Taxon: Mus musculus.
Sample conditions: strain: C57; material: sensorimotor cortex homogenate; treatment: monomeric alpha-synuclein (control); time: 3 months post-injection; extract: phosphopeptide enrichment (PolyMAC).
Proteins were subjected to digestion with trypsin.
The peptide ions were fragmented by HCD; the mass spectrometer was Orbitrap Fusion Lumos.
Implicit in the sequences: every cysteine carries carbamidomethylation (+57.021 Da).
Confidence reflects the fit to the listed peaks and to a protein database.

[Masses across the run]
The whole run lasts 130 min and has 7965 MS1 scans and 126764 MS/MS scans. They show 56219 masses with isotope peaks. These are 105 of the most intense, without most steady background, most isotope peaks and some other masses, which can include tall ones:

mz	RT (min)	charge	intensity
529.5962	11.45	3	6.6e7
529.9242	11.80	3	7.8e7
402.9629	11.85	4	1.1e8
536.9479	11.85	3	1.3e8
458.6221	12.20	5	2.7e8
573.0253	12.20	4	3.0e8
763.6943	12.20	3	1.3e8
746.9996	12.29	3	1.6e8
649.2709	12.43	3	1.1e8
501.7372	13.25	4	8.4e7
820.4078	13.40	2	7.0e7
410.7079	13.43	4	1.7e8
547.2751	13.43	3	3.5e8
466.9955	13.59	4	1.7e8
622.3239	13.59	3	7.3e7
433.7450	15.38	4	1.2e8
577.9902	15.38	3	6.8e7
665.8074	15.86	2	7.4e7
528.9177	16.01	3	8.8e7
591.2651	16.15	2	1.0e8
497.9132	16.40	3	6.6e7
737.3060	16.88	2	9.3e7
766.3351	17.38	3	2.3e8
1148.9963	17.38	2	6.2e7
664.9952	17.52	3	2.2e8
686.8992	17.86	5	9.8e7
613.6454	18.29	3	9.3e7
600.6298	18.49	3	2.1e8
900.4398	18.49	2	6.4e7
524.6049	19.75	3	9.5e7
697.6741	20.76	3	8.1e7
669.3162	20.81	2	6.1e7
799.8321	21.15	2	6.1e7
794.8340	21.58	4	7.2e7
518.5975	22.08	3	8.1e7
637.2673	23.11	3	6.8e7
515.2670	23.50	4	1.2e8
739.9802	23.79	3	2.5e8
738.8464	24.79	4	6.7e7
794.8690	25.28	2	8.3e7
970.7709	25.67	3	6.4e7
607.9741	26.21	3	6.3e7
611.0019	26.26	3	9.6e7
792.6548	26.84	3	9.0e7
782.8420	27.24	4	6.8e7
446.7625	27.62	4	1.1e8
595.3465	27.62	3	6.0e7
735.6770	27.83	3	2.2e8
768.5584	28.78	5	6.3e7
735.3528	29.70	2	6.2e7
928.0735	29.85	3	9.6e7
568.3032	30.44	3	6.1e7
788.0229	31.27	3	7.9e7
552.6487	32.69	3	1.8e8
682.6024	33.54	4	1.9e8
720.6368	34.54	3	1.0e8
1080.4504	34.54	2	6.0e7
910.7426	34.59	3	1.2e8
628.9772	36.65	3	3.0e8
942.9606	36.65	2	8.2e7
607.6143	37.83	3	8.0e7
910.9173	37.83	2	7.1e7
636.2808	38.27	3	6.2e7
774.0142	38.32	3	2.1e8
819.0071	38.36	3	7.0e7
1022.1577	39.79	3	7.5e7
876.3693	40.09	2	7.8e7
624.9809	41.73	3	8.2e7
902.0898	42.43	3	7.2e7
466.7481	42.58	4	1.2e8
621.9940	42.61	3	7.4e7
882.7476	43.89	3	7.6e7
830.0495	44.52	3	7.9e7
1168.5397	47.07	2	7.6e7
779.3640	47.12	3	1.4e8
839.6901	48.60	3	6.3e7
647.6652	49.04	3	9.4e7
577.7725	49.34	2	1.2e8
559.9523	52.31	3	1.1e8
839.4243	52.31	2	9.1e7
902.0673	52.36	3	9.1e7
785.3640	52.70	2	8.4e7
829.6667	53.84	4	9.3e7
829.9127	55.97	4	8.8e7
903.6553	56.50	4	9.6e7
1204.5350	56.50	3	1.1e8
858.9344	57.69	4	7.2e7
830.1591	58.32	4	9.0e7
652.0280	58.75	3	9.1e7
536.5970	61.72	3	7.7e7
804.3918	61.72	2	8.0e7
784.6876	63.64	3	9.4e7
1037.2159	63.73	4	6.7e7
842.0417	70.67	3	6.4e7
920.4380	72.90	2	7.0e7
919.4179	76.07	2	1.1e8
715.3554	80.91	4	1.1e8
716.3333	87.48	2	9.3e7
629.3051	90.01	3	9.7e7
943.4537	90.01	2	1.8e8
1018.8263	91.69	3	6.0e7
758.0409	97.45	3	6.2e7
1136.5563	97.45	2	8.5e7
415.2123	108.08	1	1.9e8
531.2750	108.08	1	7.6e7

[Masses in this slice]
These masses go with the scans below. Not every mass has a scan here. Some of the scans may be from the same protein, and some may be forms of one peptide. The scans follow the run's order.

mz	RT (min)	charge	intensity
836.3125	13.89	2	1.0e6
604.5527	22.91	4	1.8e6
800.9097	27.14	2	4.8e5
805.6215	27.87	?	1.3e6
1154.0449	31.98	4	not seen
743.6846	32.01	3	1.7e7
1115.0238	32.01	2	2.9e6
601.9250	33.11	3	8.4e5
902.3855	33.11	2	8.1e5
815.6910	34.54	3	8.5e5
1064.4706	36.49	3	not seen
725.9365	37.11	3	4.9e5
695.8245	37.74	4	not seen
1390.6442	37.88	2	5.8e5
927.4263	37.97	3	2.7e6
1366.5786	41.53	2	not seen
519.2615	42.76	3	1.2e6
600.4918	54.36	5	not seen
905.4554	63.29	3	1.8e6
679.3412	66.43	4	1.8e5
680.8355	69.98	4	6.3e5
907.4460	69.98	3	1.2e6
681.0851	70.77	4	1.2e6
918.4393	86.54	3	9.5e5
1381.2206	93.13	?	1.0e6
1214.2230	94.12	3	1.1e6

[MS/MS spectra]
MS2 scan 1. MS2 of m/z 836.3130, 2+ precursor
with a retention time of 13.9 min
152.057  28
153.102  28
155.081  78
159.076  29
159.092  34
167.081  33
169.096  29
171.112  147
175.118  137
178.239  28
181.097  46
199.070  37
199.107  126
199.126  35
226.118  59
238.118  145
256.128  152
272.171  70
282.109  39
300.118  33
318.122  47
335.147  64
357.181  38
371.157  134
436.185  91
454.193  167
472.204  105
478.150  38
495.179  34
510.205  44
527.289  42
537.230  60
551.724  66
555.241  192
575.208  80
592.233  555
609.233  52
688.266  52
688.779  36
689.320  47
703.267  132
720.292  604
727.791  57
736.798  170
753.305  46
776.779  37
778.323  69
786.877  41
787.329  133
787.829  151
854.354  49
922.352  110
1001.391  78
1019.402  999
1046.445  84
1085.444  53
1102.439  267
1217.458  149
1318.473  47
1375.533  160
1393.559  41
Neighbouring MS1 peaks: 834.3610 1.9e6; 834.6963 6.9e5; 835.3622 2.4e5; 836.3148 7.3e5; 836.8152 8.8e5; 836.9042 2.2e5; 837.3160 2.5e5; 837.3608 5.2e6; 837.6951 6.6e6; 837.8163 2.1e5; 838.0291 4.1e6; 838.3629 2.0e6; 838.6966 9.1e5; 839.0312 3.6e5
Fragment annotation:
- 175.118: y1
- 335.147: y2
- 495.179: y3
- 592.233: y4
- 720.292: y5
- 922.352: y7
- 1019.402: y8
- 510.205: y8²⁺
- 199.107: b2
- 256.128: b3
- 357.181: b4
- 472.204: b5
- 318.122: y2-NH3
- 478.150: y3-NH3
- 575.208: y4-NH3
- 703.267: y5-NH3
- 1001.391: y8-H2O
- 1102.439: y9-H3PO4
- 551.724: y9-H3PO4²⁺
- 1217.458: y10-H3PO4
- 609.233: y10-H3PO4²⁺
- 1375.533: y12-H3PO4
- 688.266: y12-H3PO4²⁺
- 736.798: y13-H3PO4²⁺
- 776.779: y13-H2O²⁺
- 181.097: b2-H2O
- 238.118: b3-H2O
- 454.193: b5-H2O
- 555.241: b6-H3PO4
- 854.354: b9-H3PO4
- 171.112: a2
- 787.329: p-H3PO4²⁺
- 155.081: PG internal
- 159.076: GT internal
- 226.118: QP internal
- 282.109: PSD-H2O internal
- 300.118: PSD internal
- 371.157: PGTD internal
- 787.829: p-H3PO4²⁺ 13C
Possible sequences:
1. TPGTDT(+79.97)PSDQPCCR: 99%
Source protein: SH3-domain GRB2-like 3 (Sh3gl3, A0A0R4J0B8)

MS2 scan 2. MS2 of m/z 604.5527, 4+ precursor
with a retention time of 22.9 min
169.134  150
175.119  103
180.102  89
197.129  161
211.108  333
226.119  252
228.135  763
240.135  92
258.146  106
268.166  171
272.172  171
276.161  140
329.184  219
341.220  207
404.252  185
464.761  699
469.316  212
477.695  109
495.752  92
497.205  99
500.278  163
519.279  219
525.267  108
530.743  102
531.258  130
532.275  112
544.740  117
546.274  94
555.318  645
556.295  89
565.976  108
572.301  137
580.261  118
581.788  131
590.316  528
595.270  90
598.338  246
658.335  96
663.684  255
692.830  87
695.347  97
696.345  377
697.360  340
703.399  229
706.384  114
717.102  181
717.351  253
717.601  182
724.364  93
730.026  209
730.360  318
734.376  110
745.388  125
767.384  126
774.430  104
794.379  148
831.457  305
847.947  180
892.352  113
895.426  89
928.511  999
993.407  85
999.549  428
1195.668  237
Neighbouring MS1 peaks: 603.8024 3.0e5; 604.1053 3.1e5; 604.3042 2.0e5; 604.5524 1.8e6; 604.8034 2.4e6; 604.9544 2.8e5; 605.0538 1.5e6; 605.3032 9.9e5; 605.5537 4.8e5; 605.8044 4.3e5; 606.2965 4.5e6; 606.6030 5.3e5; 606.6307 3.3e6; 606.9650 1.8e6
Fragment annotation:
- 404.252: y3
- 519.279: y4
- 590.316: y5
- 703.399: y6
- 774.430: y7
- 831.457: y8
- 928.511: y9
- 464.761: y9²⁺
- 999.549: y10
- 500.278: y10²⁺
- 1195.668: y12
- 598.338: y12²⁺
- 847.947: y16²⁺
- 696.345: y19³⁺
- 730.026: y20³⁺
- 228.135: b2
- 329.184: b3
- 258.146: y2-H2O
- 572.301: y5-H2O
- 211.108: b2-NH3
- 695.347: b13-H3PO4²⁺
- 169.134: PV-CO internal
- 197.129: PV internal
- 226.119: PQ internal
- 268.166: PVA internal
- 525.267: PGAIAD internal
- 730.360: y20³⁺ 13C
Possible sequences:
1. VQTPQS(+79.97)PHQHPVAPGAIADKEK: 95%
Source protein: IQ motif and SEC7 domain-containing protein 3 (Iqsec3, Q3TES0)

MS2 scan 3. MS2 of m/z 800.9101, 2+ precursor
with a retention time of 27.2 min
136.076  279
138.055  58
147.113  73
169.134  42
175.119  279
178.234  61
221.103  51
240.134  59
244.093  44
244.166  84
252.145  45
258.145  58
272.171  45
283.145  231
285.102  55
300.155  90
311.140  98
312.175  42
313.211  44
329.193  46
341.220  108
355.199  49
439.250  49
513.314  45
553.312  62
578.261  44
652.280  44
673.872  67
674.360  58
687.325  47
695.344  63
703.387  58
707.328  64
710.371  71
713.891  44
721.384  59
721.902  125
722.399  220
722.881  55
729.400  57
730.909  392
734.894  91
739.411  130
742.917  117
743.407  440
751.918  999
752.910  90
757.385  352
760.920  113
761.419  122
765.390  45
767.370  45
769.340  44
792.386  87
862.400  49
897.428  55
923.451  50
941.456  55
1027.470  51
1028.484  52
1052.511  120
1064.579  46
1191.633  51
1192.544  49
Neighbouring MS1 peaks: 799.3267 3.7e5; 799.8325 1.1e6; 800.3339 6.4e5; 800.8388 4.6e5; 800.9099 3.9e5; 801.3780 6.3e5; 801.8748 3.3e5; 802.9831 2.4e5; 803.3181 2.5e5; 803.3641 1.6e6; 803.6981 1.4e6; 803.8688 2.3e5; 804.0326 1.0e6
Fragment annotation:
- 175.119: y1
- 312.175: y2
- 739.411: y6
- 1064.579: y9
- 313.211: b2
- 862.400: b7
- 722.399: y6-NH3
- 673.872: y12-H3PO4²⁺
- 439.250: b4-H3PO4
- 751.918: p-H3PO4²⁺
- 792.386: p-NH3²⁺
Possible sequences:
1. RRGS(+79.97)LPDNSILHR: 99%
Source protein: Sorbin and SH3 domain-containing protein 2 (Sorbs2, Q3UTJ2)

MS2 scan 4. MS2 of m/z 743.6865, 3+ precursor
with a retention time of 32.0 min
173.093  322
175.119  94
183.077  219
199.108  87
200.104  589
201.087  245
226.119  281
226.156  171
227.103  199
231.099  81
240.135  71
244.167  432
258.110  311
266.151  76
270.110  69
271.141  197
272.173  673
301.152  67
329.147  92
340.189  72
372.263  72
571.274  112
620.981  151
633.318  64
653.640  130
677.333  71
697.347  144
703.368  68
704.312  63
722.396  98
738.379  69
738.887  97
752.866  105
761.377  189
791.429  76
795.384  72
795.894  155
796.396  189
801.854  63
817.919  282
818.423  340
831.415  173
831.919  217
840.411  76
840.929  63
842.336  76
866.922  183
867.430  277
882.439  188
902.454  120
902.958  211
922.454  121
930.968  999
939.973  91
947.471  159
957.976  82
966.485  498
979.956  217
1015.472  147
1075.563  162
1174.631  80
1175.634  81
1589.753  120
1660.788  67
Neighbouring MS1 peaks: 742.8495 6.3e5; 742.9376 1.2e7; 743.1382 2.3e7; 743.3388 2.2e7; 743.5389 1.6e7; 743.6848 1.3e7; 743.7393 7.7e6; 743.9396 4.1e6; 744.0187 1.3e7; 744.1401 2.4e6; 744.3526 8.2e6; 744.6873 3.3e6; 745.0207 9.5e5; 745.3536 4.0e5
Fragment annotation:
- 175.119: y1
- 272.173: y2
- 979.956: y17²⁺
- 653.640: y17³⁺
- 1015.472: y18²⁺
- 200.104: b2
- 271.141: b3
- 738.379: b7
- 867.430: b16²⁺
- 722.396: y8-H3PO4
- 633.318: y12-H3PO4²⁺
- 697.347: y13-H3PO4²⁺
- 761.377: y14-H3PO4²⁺
- 801.854: y14-NH3²⁺
- 817.919: y15-H3PO4²⁺
- 882.439: y16-H3PO4²⁺
- 930.968: y17-H3PO4²⁺
- 966.485: y18-H3PO4²⁺
- 183.077: b2-NH3
- 199.108: PE-CO internal
- 226.119: PGA internal
- 227.103: PE internal
- 258.110: QE internal
- 340.189: PEL internal
- 818.423: y15-H3PO4²⁺ 13C
Possible sequences:
1. AQAPELQQEEERPGAVGS(+79.97)PR: 99%
Source protein: IQ motif and SEC7 domain-containing protein 3 (Iqsec3, Q3TES0)

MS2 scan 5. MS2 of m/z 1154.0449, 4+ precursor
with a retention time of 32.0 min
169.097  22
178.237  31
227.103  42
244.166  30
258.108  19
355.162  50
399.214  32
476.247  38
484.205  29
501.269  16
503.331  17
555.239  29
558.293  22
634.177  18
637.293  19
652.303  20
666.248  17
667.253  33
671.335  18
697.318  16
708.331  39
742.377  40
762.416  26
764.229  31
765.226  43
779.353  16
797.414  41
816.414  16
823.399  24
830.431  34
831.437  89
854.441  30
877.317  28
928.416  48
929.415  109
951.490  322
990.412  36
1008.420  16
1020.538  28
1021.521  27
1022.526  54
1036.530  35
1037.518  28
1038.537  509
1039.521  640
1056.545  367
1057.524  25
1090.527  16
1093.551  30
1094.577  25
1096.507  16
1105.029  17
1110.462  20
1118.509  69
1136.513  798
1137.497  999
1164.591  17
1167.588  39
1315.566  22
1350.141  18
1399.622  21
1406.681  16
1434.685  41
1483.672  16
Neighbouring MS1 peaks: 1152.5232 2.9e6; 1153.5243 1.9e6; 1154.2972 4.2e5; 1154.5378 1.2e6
Fragment annotation: no assignments
Possible sequences: unknown

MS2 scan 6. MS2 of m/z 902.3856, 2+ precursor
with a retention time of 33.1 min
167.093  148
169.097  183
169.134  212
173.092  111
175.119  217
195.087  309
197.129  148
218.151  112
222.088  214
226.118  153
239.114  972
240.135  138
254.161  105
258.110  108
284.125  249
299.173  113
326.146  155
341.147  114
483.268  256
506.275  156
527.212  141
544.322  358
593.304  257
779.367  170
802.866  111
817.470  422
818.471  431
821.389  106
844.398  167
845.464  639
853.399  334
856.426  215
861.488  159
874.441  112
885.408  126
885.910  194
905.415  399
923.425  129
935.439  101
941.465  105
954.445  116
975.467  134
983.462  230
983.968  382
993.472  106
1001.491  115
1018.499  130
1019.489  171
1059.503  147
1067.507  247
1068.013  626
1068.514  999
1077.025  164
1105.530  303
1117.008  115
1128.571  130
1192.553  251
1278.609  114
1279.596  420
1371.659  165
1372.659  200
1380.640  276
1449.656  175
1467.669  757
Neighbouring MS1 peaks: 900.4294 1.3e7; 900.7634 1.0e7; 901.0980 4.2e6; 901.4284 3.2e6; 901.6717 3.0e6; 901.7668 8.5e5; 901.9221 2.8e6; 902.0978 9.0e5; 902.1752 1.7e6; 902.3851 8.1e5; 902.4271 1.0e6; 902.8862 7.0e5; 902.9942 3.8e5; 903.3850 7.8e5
Fragment annotation:
- 175.119: y1
- 506.275: y4
- 593.304: y5
- 779.367: y7
- 239.114: b2
- 326.146: b3
- 905.415: y9-H3PO4
- 1018.499: y10-H3PO4
- 1105.530: y11-H3PO4
- 1192.553: y12-H3PO4
- 1279.596: y13-H3PO4
- 1380.640: y14-H3PO4
- 1467.669: y15-H3PO4
- 802.866: y16-H3PO4²⁺
- 853.399: p-H3PO4²⁺
Possible sequences:
1. THSTSSSIGS(+79.97)GESPFSR: 95%
Source protein: Protein NDRG3 (Ndrg3, Q9QYF9)

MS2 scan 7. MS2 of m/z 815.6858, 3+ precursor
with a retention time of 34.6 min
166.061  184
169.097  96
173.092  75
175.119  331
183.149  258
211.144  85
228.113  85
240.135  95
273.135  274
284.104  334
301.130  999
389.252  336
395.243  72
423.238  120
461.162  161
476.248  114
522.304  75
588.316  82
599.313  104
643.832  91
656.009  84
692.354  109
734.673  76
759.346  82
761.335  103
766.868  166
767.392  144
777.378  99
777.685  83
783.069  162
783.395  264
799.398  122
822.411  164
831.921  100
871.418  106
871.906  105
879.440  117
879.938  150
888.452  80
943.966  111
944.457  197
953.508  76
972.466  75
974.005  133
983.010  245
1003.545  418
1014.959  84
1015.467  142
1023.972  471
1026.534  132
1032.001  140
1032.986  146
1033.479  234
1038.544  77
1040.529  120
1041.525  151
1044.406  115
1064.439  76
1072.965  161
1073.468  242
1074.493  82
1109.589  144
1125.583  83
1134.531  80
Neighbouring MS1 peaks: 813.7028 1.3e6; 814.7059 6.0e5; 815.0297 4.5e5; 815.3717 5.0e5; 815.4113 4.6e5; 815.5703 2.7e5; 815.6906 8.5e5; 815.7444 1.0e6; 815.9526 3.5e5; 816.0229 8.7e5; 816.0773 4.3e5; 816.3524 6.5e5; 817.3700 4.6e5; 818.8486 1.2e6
Fragment annotation:
- 175.119: y1
- 389.252: y3
- 692.354: y6
- 1003.545: y9
- 1072.965: y18²⁺
- 761.335: y19³⁺
- 301.130: b2
- 461.162: b3
- 822.411: y15-H3PO4²⁺
- 879.440: y16-H3PO4²⁺
- 943.966: y17-H3PO4²⁺
- 1023.972: y18-H3PO4²⁺
- 1064.439: y18-NH3²⁺
- 273.135: a2
- 879.938: y16-H3PO4²⁺ 13C
- 1073.468: y18²⁺ 13C
Possible sequences:
1. YHCENPASCRS(+79.97)PTLSTDTLR: 80%
2. YHCENPAS(+79.97)CRSPTLSTDTLR: 10%
The site of the modification is ambiguous.
Source protein: IQ motif and SEC7 domain-containing protein 3 (Iqsec3, Q3TES0)

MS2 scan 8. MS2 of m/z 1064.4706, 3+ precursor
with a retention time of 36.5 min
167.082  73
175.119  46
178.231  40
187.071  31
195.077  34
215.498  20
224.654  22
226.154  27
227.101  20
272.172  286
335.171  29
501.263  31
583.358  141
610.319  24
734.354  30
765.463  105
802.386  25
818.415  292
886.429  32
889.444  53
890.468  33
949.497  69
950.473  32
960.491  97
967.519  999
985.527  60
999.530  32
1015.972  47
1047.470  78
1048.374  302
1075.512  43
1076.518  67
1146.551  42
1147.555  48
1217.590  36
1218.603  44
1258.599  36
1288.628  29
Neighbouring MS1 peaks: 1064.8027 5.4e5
Fragment annotation:
- 175.119: y1
- 818.415: y8
- 889.444: y9
- 960.491: y10
- 1075.512: y11
- 1146.551: y12
- 1217.590: y13
- 1288.628: y14
- 187.071: b2
- 1147.555: y12 13C
- 1218.603: y13 13C
Possible sequences:
1. ADEPS(+79.97)PPAEEKDEGGGKEAAADAAPGPSASFR: 90%
Source protein: General transcription factor 3C polypeptide 4 (Gtf3c4, Q8BMQ2)

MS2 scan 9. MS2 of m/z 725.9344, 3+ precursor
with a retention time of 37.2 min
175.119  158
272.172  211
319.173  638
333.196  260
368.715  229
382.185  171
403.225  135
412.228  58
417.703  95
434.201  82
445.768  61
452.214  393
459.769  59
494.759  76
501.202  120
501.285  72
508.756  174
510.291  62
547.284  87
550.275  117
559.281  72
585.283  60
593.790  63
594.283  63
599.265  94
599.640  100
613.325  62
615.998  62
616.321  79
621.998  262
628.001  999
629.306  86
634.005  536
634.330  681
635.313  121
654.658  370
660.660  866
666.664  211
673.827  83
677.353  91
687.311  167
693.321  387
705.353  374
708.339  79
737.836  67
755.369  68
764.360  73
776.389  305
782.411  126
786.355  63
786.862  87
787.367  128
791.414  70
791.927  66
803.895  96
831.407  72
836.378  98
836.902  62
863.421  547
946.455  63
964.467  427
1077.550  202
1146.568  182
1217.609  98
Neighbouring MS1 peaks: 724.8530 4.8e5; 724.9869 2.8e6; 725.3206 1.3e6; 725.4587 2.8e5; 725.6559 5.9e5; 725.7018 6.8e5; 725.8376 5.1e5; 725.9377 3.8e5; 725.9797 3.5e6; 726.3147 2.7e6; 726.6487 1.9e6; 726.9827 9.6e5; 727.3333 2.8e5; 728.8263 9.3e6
Fragment annotation:
- 175.119: y1
- 272.172: y2
- 635.313: y5
- 764.360: y6
Possible sequences:
1. ESYSDSM(+15.99)HSY(+79.97)EEFSEPR: 50%
2. ESY(+79.97)SDSM(+15.99)HSYEEFSEPR: 20%
3. ESYS(+79.97)DSM(+15.99)HSYEEFSEPR: 5%
4. ES(+79.97)YSDSM(+15.99)HSYEEFSEPR: 5%
The site of the modification is ambiguous.
Source protein: Protein unc-13 homolog A (Unc13a, Q4KUS2)

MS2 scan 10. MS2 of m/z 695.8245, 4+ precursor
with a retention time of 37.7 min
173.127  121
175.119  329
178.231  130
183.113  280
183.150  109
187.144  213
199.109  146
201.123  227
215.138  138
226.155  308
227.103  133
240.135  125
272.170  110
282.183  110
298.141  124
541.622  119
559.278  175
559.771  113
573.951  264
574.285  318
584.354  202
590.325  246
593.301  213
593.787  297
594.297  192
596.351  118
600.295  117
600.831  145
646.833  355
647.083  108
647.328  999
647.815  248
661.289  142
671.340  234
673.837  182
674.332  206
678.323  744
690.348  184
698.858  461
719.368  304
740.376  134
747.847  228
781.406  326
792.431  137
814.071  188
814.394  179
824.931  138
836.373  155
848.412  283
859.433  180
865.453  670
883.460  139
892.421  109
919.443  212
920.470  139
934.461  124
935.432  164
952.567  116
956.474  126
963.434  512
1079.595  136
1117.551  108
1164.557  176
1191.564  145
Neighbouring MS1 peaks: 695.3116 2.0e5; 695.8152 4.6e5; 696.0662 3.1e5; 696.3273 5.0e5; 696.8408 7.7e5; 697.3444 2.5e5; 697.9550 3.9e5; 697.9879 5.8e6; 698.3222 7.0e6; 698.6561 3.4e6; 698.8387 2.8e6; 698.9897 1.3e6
Fragment annotation:
- 175.119: y1
- 272.170: y2
- 574.285: y5
- 671.340: y6
- 859.433: y8
- 956.474: y9
- 740.376: y7-H2O
- 848.412: y17-H3PO4²⁺
- 240.135: b2-NH3
Possible sequences:
1. KQAEDTISNASSQLSS(+79.97)PPTSPQSSPR: 30%
2. KQAEDTISNAS(+79.97)SQLSSPPTSPQSSPR: 15%
3. KQAEDTISNASSQLS(+79.97)SPPTSPQSSPR: 15%
4. KQAEDTISNASS(+79.97)QLSSPPTSPQSSPR: 10%
The site of the modification is ambiguous.
Source protein: Rap guanine nucleotide exchange factor 2 (Rapgef2, Q8CHG7), if the peptide is right

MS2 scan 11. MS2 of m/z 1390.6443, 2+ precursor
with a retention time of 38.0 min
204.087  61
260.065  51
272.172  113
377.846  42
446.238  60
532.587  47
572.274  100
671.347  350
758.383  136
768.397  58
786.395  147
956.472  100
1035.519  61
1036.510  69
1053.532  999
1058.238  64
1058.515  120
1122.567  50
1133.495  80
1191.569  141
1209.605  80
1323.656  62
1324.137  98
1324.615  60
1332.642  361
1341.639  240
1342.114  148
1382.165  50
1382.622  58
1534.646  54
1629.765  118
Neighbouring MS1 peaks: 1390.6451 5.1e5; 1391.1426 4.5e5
Fragment annotation:
- 272.172: y2
- 446.238: y4
- 671.347: y6
- 758.383: y7
- 956.472: y9
- 1053.532: y10
- 572.274: b5
- 786.395: b7
- 1058.515: b10
- 1035.519: y10-H2O
- 1036.510: y10-NH3
- 1122.567: y11-H3PO4
- 1209.605: y12-H3PO4
- 768.397: b7-H2O
- 1629.765: b16-H3PO4
- 1341.639: p-H3PO4²⁺
Possible sequences:
1. KQAEDTISNASSQLSS(+79.97)PPTSPQSSPR: 80%
Source protein: Rap guanine nucleotide exchange factor 2 (Rapgef2, Q8CHG7), if the peptide is right

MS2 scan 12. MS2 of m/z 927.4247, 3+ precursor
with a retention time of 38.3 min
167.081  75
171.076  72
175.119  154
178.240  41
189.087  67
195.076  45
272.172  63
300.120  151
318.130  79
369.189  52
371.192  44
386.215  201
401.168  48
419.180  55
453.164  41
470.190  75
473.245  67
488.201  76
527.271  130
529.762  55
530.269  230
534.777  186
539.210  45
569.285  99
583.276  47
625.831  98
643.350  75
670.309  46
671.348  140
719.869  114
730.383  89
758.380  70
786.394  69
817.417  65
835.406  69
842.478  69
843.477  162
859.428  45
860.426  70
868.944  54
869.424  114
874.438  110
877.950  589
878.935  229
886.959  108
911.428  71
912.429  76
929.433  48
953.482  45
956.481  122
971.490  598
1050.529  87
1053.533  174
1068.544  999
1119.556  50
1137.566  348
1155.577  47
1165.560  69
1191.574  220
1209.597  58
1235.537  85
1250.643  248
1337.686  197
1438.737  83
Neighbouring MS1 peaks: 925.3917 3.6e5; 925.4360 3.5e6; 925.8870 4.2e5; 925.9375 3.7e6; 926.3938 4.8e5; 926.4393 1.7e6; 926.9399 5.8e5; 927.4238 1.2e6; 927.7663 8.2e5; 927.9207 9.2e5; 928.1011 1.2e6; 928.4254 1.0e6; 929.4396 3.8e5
Fragment annotation:
- 175.119: y1
- 272.172: y2
- 671.348: y6
- 758.380: y7
- 859.428: y8
- 956.481: y9
- 1053.533: y10
- 527.271: y10²⁺
- 786.394: b7
- 529.762: b10²⁺
- 1209.597: y12-H3PO4
Possible sequences:
1. KQAEDTISNASSQLSS(+79.97)PPTSPQSSPR: 60%
2. KQAEDTISNASSQLS(+79.97)SPPTSPQSSPR: 20%
The site of the modification is ambiguous.
Source protein: Rap guanine nucleotide exchange factor 2 (Rapgef2, Q8CHG7)

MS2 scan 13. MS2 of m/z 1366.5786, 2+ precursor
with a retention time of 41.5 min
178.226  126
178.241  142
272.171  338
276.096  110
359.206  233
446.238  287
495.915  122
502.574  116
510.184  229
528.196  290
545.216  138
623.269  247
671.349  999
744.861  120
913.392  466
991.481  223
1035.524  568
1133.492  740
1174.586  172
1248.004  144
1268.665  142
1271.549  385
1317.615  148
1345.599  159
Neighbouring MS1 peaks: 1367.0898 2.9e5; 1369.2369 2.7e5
Fragment annotation:
- 272.171: y2
- 359.206: y3
- 446.238: y4
- 671.349: y6
- 1133.492: y10
- 545.216: b5
- 1345.599: b13
- 1035.524: y10-H3PO4
- 528.196: b5-NH3
- 913.392: b9-NH3
Possible sequences:
1. QAEDTISNASSQLSS(+79.97)PPTS(+79.97)PQSSPR: 60%
2. QAEDTISNASS(+79.97)QLSSPPTS(+79.97)PQSSPR: 5%
3. QAEDTISNASSQLSS(+79.97)PPT(+79.97)SPQSSPR: 5%
4. QAEDTISNAS(+79.97)SQLSSPPTS(+79.97)PQSSPR: 5%
The site of the modification is ambiguous.
Source protein: Rap guanine nucleotide exchange factor 2 (Rapgef2, Q8CHG7), if the peptide is right

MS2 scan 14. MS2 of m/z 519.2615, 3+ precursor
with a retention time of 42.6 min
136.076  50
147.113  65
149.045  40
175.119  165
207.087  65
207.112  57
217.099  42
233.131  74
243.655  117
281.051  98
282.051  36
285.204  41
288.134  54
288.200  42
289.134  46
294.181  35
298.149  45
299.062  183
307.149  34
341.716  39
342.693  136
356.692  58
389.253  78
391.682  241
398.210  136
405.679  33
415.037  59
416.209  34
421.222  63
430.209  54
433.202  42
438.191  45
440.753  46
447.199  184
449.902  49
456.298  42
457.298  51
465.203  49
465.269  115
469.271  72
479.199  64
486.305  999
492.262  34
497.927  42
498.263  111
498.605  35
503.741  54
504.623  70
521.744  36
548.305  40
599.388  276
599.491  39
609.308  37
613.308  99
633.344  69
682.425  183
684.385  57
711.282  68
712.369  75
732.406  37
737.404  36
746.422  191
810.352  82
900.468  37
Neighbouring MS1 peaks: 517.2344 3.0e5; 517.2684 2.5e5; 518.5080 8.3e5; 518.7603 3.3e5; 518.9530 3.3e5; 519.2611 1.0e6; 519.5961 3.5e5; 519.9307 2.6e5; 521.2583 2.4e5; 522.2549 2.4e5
Fragment annotation:
- 175.119: y1
- 288.200: y2
- 389.253: y3
- 486.305: y4
- 243.655: y4²⁺
- 599.388: y5
- 746.422: y6
- 285.204: b2
- 711.282: b6
- 810.352: b7
- 405.679: b7²⁺
- 479.199: b8²⁺
- 682.425: y6-CH4SO
- 613.308: b6-H3PO4
- 712.369: b7-H3PO4
- 356.692: b7-H3PO4²⁺
- 430.209: b8-H3PO4²⁺
- 497.927: p-CH4SO³⁺
Possible sequences:
1. RKS(+79.97)DSGVM(+15.99)LPTLR: 65%
2. RKSDS(+79.97)GVM(+15.99)LPTLR: 35%
The site of the modification is ambiguous.
Source protein: DENN domain-containing protein 5B (Dennd5b, A2RSQ0)

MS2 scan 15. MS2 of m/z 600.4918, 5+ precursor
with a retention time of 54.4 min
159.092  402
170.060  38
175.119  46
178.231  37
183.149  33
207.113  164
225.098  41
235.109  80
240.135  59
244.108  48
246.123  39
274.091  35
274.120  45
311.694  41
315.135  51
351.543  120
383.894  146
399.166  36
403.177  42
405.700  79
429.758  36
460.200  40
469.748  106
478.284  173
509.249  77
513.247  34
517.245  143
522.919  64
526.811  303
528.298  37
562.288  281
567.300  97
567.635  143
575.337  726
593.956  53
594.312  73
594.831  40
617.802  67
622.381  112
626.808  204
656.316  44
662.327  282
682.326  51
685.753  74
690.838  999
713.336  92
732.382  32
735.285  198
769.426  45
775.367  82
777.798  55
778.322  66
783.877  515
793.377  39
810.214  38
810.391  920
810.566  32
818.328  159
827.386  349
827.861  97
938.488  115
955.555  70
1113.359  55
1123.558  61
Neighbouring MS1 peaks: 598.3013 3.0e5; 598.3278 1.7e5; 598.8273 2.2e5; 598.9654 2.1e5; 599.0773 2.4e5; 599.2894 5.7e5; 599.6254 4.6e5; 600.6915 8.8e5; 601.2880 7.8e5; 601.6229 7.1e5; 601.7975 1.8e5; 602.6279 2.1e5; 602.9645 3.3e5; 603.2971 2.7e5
Fragment annotation:
- 175.119: y1
- 622.381: y5
- 311.694: y5²⁺
- 429.758: y7²⁺
- 955.555: y8
- 478.284: y8²⁺
- 526.811: y9²⁺
- 351.543: y9³⁺
- 575.337: y10²⁺
- 383.894: y10³⁺
- 225.098: b2
- 1113.359: b10
- 685.753: b12²⁺
- 735.285: b13²⁺
- 818.328: b15-H2O²⁺
- 528.298: PPPHV internal
Possible sequences:
1. SHSDN(+0.98)GT(+79.97)DAFKEVPSPVPPPHVPPRPR: 80%
Source protein: Sorbin and SH3 domain-containing protein 2 (Sorbs2, Q3UTJ2), if the peptide is right

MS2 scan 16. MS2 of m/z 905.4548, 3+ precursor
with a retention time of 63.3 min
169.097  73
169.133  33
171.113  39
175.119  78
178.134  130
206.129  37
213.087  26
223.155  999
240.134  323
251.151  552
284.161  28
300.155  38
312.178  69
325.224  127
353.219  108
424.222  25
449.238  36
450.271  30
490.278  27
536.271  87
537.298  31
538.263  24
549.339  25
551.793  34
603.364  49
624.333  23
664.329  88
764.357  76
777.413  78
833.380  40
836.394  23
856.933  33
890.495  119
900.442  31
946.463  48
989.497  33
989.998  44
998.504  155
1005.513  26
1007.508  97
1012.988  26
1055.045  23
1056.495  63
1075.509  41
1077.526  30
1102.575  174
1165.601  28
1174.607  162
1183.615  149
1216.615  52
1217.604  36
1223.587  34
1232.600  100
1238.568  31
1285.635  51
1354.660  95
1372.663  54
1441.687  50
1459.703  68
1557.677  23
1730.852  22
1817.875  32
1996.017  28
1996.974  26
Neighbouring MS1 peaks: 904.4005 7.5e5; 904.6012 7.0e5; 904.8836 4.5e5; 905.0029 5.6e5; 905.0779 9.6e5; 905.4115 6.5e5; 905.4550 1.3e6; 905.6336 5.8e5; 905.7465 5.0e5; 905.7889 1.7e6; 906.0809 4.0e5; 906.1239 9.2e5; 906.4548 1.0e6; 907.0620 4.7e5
Fragment annotation:
- 175.119: y1
- 312.178: y2
- 449.238: y3
- 536.271: y4
- 664.329: y5
- 777.413: y6
- 890.495: y7
- 1005.513: y8
- 1102.575: y9
- 551.793: y9²⁺
- 1216.615: y10
- 1557.677: y13
- 1056.495: y19²⁺
- 1232.600: y23²⁺
- 251.151: b2
- 490.278: b5
- 603.364: b6
- 1285.635: y11-H3PO4
- 1372.663: y12-H3PO4
- 1459.703: y13-H3PO4
- 1730.852: y16-H3PO4
- 1817.875: y17-H3PO4
- 1007.508: y19-H3PO4²⁺
- 1183.615: y23-H3PO4²⁺
- 1223.587: y23-H2O²⁺
- 223.155: a2
- 169.097: PA internal
- 213.087: PD internal
- 240.134: PAA internal
- 284.161: PVS internal
- 353.219: IPAA internal
- 450.271: PAALP internal
- 549.339: PAALPV internal
Possible sequences:
1. HIPAALPVSGTLSSS(+79.97)NPDLLQSHHR: 80%
2. HIPAALPVSGTLSS(+79.97)SNPDLLQSHHR: 15%
The site of the modification is ambiguous.
Source protein: Rap guanine nucleotide exchange factor 2 (Rapgef2, Q8CHG7)

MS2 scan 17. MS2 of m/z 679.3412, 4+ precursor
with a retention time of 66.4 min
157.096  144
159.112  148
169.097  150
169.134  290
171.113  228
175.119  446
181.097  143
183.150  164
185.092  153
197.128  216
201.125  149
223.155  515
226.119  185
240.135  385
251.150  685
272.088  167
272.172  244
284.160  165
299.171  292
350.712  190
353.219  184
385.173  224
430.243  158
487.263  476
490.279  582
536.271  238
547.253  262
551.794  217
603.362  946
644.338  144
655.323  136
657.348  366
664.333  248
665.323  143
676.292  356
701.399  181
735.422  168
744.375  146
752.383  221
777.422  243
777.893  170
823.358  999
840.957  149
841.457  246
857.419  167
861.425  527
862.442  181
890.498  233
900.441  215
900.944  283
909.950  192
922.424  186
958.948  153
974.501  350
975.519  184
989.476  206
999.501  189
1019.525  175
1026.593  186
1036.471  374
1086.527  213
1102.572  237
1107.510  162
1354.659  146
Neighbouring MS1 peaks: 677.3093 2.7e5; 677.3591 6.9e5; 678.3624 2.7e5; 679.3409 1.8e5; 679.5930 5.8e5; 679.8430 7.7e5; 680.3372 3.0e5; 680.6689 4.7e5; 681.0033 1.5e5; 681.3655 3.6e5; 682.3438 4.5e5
Fragment annotation:
- 175.119: y1
- 536.271: y4
- 664.333: y5
- 777.422: y6
- 890.498: y7
- 1102.572: y9
- 551.794: y9²⁺
- 251.150: b2
- 490.279: b5
- 603.362: b6
- 350.712: b7²⁺
- 223.155: a2
- 240.135: PAA internal
- 284.160: PVS internal
- 353.219: IPAA internal
Possible sequences:
1. HIPAALPVSGTLS(+79.97)SSNPDLLQSHHR: 25%
2. HIPAALPVS(+79.97)GTLSSSNPDLLQSHHR: 20%
3. HIPAALPVSGTLSS(+79.97)SNPDLLQSHHR: 15%
4. HIPAALPVSGT(+79.97)LSSSNPDLLQSHHR: 15%
The site of the modification is ambiguous.
Source protein: Rap guanine nucleotide exchange factor 2 (Rapgef2, Q8CHG7), if the peptide is right

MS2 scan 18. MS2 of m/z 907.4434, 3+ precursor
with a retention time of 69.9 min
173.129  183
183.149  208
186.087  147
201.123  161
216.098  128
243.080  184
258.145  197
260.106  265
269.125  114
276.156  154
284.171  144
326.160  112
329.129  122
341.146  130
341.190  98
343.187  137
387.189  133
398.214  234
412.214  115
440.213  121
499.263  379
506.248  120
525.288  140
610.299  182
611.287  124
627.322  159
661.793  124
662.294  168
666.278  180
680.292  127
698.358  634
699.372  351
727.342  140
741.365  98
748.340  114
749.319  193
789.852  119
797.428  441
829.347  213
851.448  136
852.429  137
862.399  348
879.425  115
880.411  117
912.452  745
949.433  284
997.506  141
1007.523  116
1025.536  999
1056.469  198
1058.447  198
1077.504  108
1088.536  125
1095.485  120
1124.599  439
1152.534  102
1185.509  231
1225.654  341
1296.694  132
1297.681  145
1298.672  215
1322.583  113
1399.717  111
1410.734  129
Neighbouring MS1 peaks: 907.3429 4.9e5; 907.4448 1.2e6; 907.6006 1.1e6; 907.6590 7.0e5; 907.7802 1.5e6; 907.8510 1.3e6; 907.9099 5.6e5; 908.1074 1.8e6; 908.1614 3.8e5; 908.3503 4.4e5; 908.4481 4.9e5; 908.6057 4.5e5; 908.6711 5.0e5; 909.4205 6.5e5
Fragment annotation:
- 284.171: y2
- 341.190: y3
- 398.214: y4
- 499.263: y5
- 627.322: y6
- 698.358: y7
- 797.428: y8
- 912.452: y9
- 1025.536: y10
- 1124.599: y11
- 1225.654: y12
- 1296.694: y13
- 1410.734: y14
- 343.187: b2
- 680.292: b5
- 880.411: b7
- 1095.485: b9
- 1152.534: b10
- 748.340: b14²⁺
- 610.299: y6-NH3
- 1007.523: y10-H2O
- 326.160: b2-NH3
- 412.214: b3-H3PO4
- 525.288: b4-H3PO4
- 749.319: b6-H2O
- 862.399: b7-H2O
- 949.433: b8-H2O
- 997.506: b9-H3PO4
- 1077.504: b9-H2O
- 789.852: b15-H2O²⁺
- 173.129: SL-CO internal
- 186.087: QG internal
- 201.123: SL internal
- 216.098: SQ internal
- 258.145: LGS internal
Possible sequences:
1. WRS(+79.97)LGSLSQGSANATVLDVAQTGGHK: 95%
Source protein: Rap guanine nucleotide exchange factor 2 (Rapgef2, Q8CHG7)

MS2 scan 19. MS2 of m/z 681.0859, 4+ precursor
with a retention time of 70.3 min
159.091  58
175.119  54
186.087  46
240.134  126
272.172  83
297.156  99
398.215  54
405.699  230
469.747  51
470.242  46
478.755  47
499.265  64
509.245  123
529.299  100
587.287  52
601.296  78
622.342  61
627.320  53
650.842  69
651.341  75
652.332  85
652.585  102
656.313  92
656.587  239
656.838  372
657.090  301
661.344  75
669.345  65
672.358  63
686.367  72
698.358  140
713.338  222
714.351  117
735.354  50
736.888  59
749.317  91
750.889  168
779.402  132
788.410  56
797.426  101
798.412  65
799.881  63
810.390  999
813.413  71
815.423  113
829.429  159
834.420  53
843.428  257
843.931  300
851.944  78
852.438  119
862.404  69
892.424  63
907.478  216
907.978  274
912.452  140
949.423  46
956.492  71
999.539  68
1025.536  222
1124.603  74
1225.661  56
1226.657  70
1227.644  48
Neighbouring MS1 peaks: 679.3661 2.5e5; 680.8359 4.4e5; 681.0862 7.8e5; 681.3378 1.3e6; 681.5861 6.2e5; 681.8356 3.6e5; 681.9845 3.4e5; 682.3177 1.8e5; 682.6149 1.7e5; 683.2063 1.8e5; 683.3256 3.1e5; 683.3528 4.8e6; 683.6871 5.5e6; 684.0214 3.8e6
Fragment annotation:
- 398.215: y4
- 499.265: y5
- 627.320: y6
- 698.358: y7
- 797.426: y8
- 912.452: y9
- 1025.536: y10
- 1124.603: y11
- 1225.661: y12
- 813.413: y17²⁺
- 669.345: b6-H3PO4
- 749.317: b6-H2O
- 862.404: b7-H2O
- 949.423: b8-H2O
- 159.091: immonium W
- 1226.657: y12 13C
Possible sequences:
1. WRS(+79.97)LGSLSQGSANATVLDVAQTGGHK as its M+1 isotope: 50%
2. WRSLGS(+79.97)LSQGSANATVLDVAQTGGHK as its M+1 isotope: 30%
3. WRSLGSLS(+79.97)QGSANATVLDVAQTGGHK as its M+1 isotope: 5%
The site of the modification is ambiguous.
Source protein: Rap guanine nucleotide exchange factor 2 (Rapgef2, Q8CHG7)

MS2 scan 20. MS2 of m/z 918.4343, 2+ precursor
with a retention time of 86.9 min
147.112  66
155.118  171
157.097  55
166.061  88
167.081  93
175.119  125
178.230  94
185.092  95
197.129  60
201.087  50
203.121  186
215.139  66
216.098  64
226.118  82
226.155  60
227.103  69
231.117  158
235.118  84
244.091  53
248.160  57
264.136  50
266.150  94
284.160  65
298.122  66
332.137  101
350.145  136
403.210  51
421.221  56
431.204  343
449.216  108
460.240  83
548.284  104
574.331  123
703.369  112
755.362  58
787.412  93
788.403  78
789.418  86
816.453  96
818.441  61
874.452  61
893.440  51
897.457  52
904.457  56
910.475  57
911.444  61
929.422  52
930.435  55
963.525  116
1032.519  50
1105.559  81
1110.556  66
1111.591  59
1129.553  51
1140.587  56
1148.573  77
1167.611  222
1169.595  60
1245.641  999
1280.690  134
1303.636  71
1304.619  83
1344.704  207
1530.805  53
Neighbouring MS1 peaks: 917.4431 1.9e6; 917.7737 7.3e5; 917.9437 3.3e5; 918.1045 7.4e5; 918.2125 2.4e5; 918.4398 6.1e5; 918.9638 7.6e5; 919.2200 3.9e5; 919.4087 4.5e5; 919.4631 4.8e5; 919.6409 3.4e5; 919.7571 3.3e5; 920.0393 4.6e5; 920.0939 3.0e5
Fragment annotation: no assignments
Possible sequences: no peptide assigned

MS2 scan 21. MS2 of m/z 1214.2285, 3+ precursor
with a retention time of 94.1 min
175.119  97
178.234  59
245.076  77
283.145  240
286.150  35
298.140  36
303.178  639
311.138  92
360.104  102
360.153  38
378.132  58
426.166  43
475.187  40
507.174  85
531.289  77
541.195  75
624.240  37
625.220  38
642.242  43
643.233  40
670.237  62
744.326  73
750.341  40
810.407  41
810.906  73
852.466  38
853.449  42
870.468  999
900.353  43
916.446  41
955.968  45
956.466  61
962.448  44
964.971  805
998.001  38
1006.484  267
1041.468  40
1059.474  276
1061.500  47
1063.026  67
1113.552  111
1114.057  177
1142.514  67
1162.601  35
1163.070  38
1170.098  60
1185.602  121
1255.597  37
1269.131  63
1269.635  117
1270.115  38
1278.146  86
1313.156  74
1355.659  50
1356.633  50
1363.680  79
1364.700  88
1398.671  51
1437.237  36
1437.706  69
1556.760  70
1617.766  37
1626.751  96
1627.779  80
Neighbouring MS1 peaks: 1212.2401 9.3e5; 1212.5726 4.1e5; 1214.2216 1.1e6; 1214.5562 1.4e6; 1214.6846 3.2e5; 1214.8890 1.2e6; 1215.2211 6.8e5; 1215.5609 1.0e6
Fragment annotation:
- 175.119: y1
- 303.178: y2
- 531.289: y4
- 870.468: y7
- 1185.602: y10
- 810.407: y13²⁺
- 916.446: y15²⁺
- 964.971: y16²⁺
- 311.138: b2
- 426.166: b3
- 541.195: b4
- 670.237: b5
- 286.150: y2-NH3
- 852.466: y7-H2O
- 853.449: y7-NH3
- 955.968: y16-H2O²⁺
- 956.466: y16-NH3²⁺
- 1006.484: y17-H3PO4²⁺
- 1063.026: y18-H3PO4²⁺
- 1113.552: y19-H3PO4²⁺
- 1170.098: y20-H3PO4²⁺
- 1313.156: y23-H3PO4²⁺
- 1363.680: y24-H3PO4²⁺
- 283.145: a2
- 642.242: a5
- 245.076: DE internal
- 360.104: DDE internal
- 378.132: FDD internal
- 507.174: FDDE internal
- 810.906: y13²⁺ 13C
- 1114.057: y19-H3PO4²⁺ 13C
Possible sequences:
1. YFDDEFTAQSITIT(+79.97)PPDRYDSLDPLELDQR: 90%
Source protein: RAC-beta serine/threonine-protein kinase (Akt2, Q60823)

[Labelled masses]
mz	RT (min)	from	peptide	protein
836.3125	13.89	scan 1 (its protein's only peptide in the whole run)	TPGTDT(+79.97)PSDQPCCR	Sh3gl3 (rests on one peptide)
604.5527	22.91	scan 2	VQTPQS(+79.97)PHQHPVAPGAIADKEK	Iqsec3
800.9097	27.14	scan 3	RRGS(+79.97)LPDNSILHR	Sorbs2
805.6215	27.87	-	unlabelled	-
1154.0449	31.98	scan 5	unlabelled	-
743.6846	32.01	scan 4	AQAPELQQEEERPGAVGS(+79.97)PR	Iqsec3
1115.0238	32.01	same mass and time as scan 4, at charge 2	AQAPELQQEEERPGAVGS(+79.97)PR	Iqsec3
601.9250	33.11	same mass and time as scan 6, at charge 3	THSTSSSIGS(+79.97)GESPFSR	Ndrg3
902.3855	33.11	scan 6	THSTSSSIGS(+79.97)GESPFSR	Ndrg3
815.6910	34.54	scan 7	YHCENPASCRS(+79.97)PTLSTDTLR (site uncertain)	Iqsec3
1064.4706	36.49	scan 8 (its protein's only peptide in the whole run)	ADEPS(+79.97)PPAEEKDEGGGKEAAADAAPGPSASFR	Gtf3c4 (rests on one peptide)
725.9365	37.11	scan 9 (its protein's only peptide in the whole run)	ESYSDSM(+15.99)HSY(+79.97)EEFSEPR (site uncertain)	Unc13a (rests on one peptide)
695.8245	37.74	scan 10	KQAEDTISNASSQLSS(+79.97)PPTSPQSSPR (only a guess)	Rapgef2, if the peptide is right
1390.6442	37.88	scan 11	KQAEDTISNASSQLSS(+79.97)PPTSPQSSPR (uncertain)	Rapgef2, if the peptide is right
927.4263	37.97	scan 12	KQAEDTISNASSQLSS(+79.97)PPTSPQSSPR (site uncertain)	Rapgef2
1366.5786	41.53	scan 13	QAEDTISNASSQLSS(+79.97)PPTS(+79.97)PQSSPR (uncertain)	Rapgef2, if the peptide is right
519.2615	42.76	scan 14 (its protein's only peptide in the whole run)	RKS(+79.97)DSGVM(+15.99)LPTLR (site uncertain)	Dennd5b (rests on one peptide)
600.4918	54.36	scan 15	SHSDN(+0.98)GT(+79.97)DAFKEVPSPVPPPHVPPRPR (uncertain)	Sorbs2, if the peptide is right
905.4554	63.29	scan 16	HIPAALPVSGTLSSS(+79.97)NPDLLQSHHR (site uncertain)	Rapgef2
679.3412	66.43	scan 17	HIPAALPVSGTLS(+79.97)SSNPDLLQSHHR (only a guess)	Rapgef2, if the peptide is right
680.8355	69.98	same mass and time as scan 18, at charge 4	WRS(+79.97)LGSLSQGSANATVLDVAQTGGHK	Rapgef2
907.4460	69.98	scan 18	WRS(+79.97)LGSLSQGSANATVLDVAQTGGHK	Rapgef2
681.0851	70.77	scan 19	WRS(+79.97)LGSLSQGSANATVLDVAQTGGHK as its M+1 isotope (site uncertain)	Rapgef2
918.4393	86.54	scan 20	unlabelled	-
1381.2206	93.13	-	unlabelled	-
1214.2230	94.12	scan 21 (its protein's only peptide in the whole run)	YFDDEFTAQSITIT(+79.97)PPDRYDSLDPLELDQR	Akt2 (rests on one peptide)

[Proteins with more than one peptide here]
- Scans 2, 4 and 7: 3 peptides of IQ motif and SEC7 domain-containing protein 3 (Iqsec3, Q3TES0). These scans cover residues 127-148, 239-258 and 636-655 of its 1195 residues.
- Scans 12, 16, 18 and 19: 3 peptides of Rap guanine nucleotide exchange factor 2 (Rapgef2, Q8CHG7). These scans cover residues 571-595, 928-953 and 1100-1125 of its 1496 residues. Scans 10, 11, 13 and 17 may belong here too.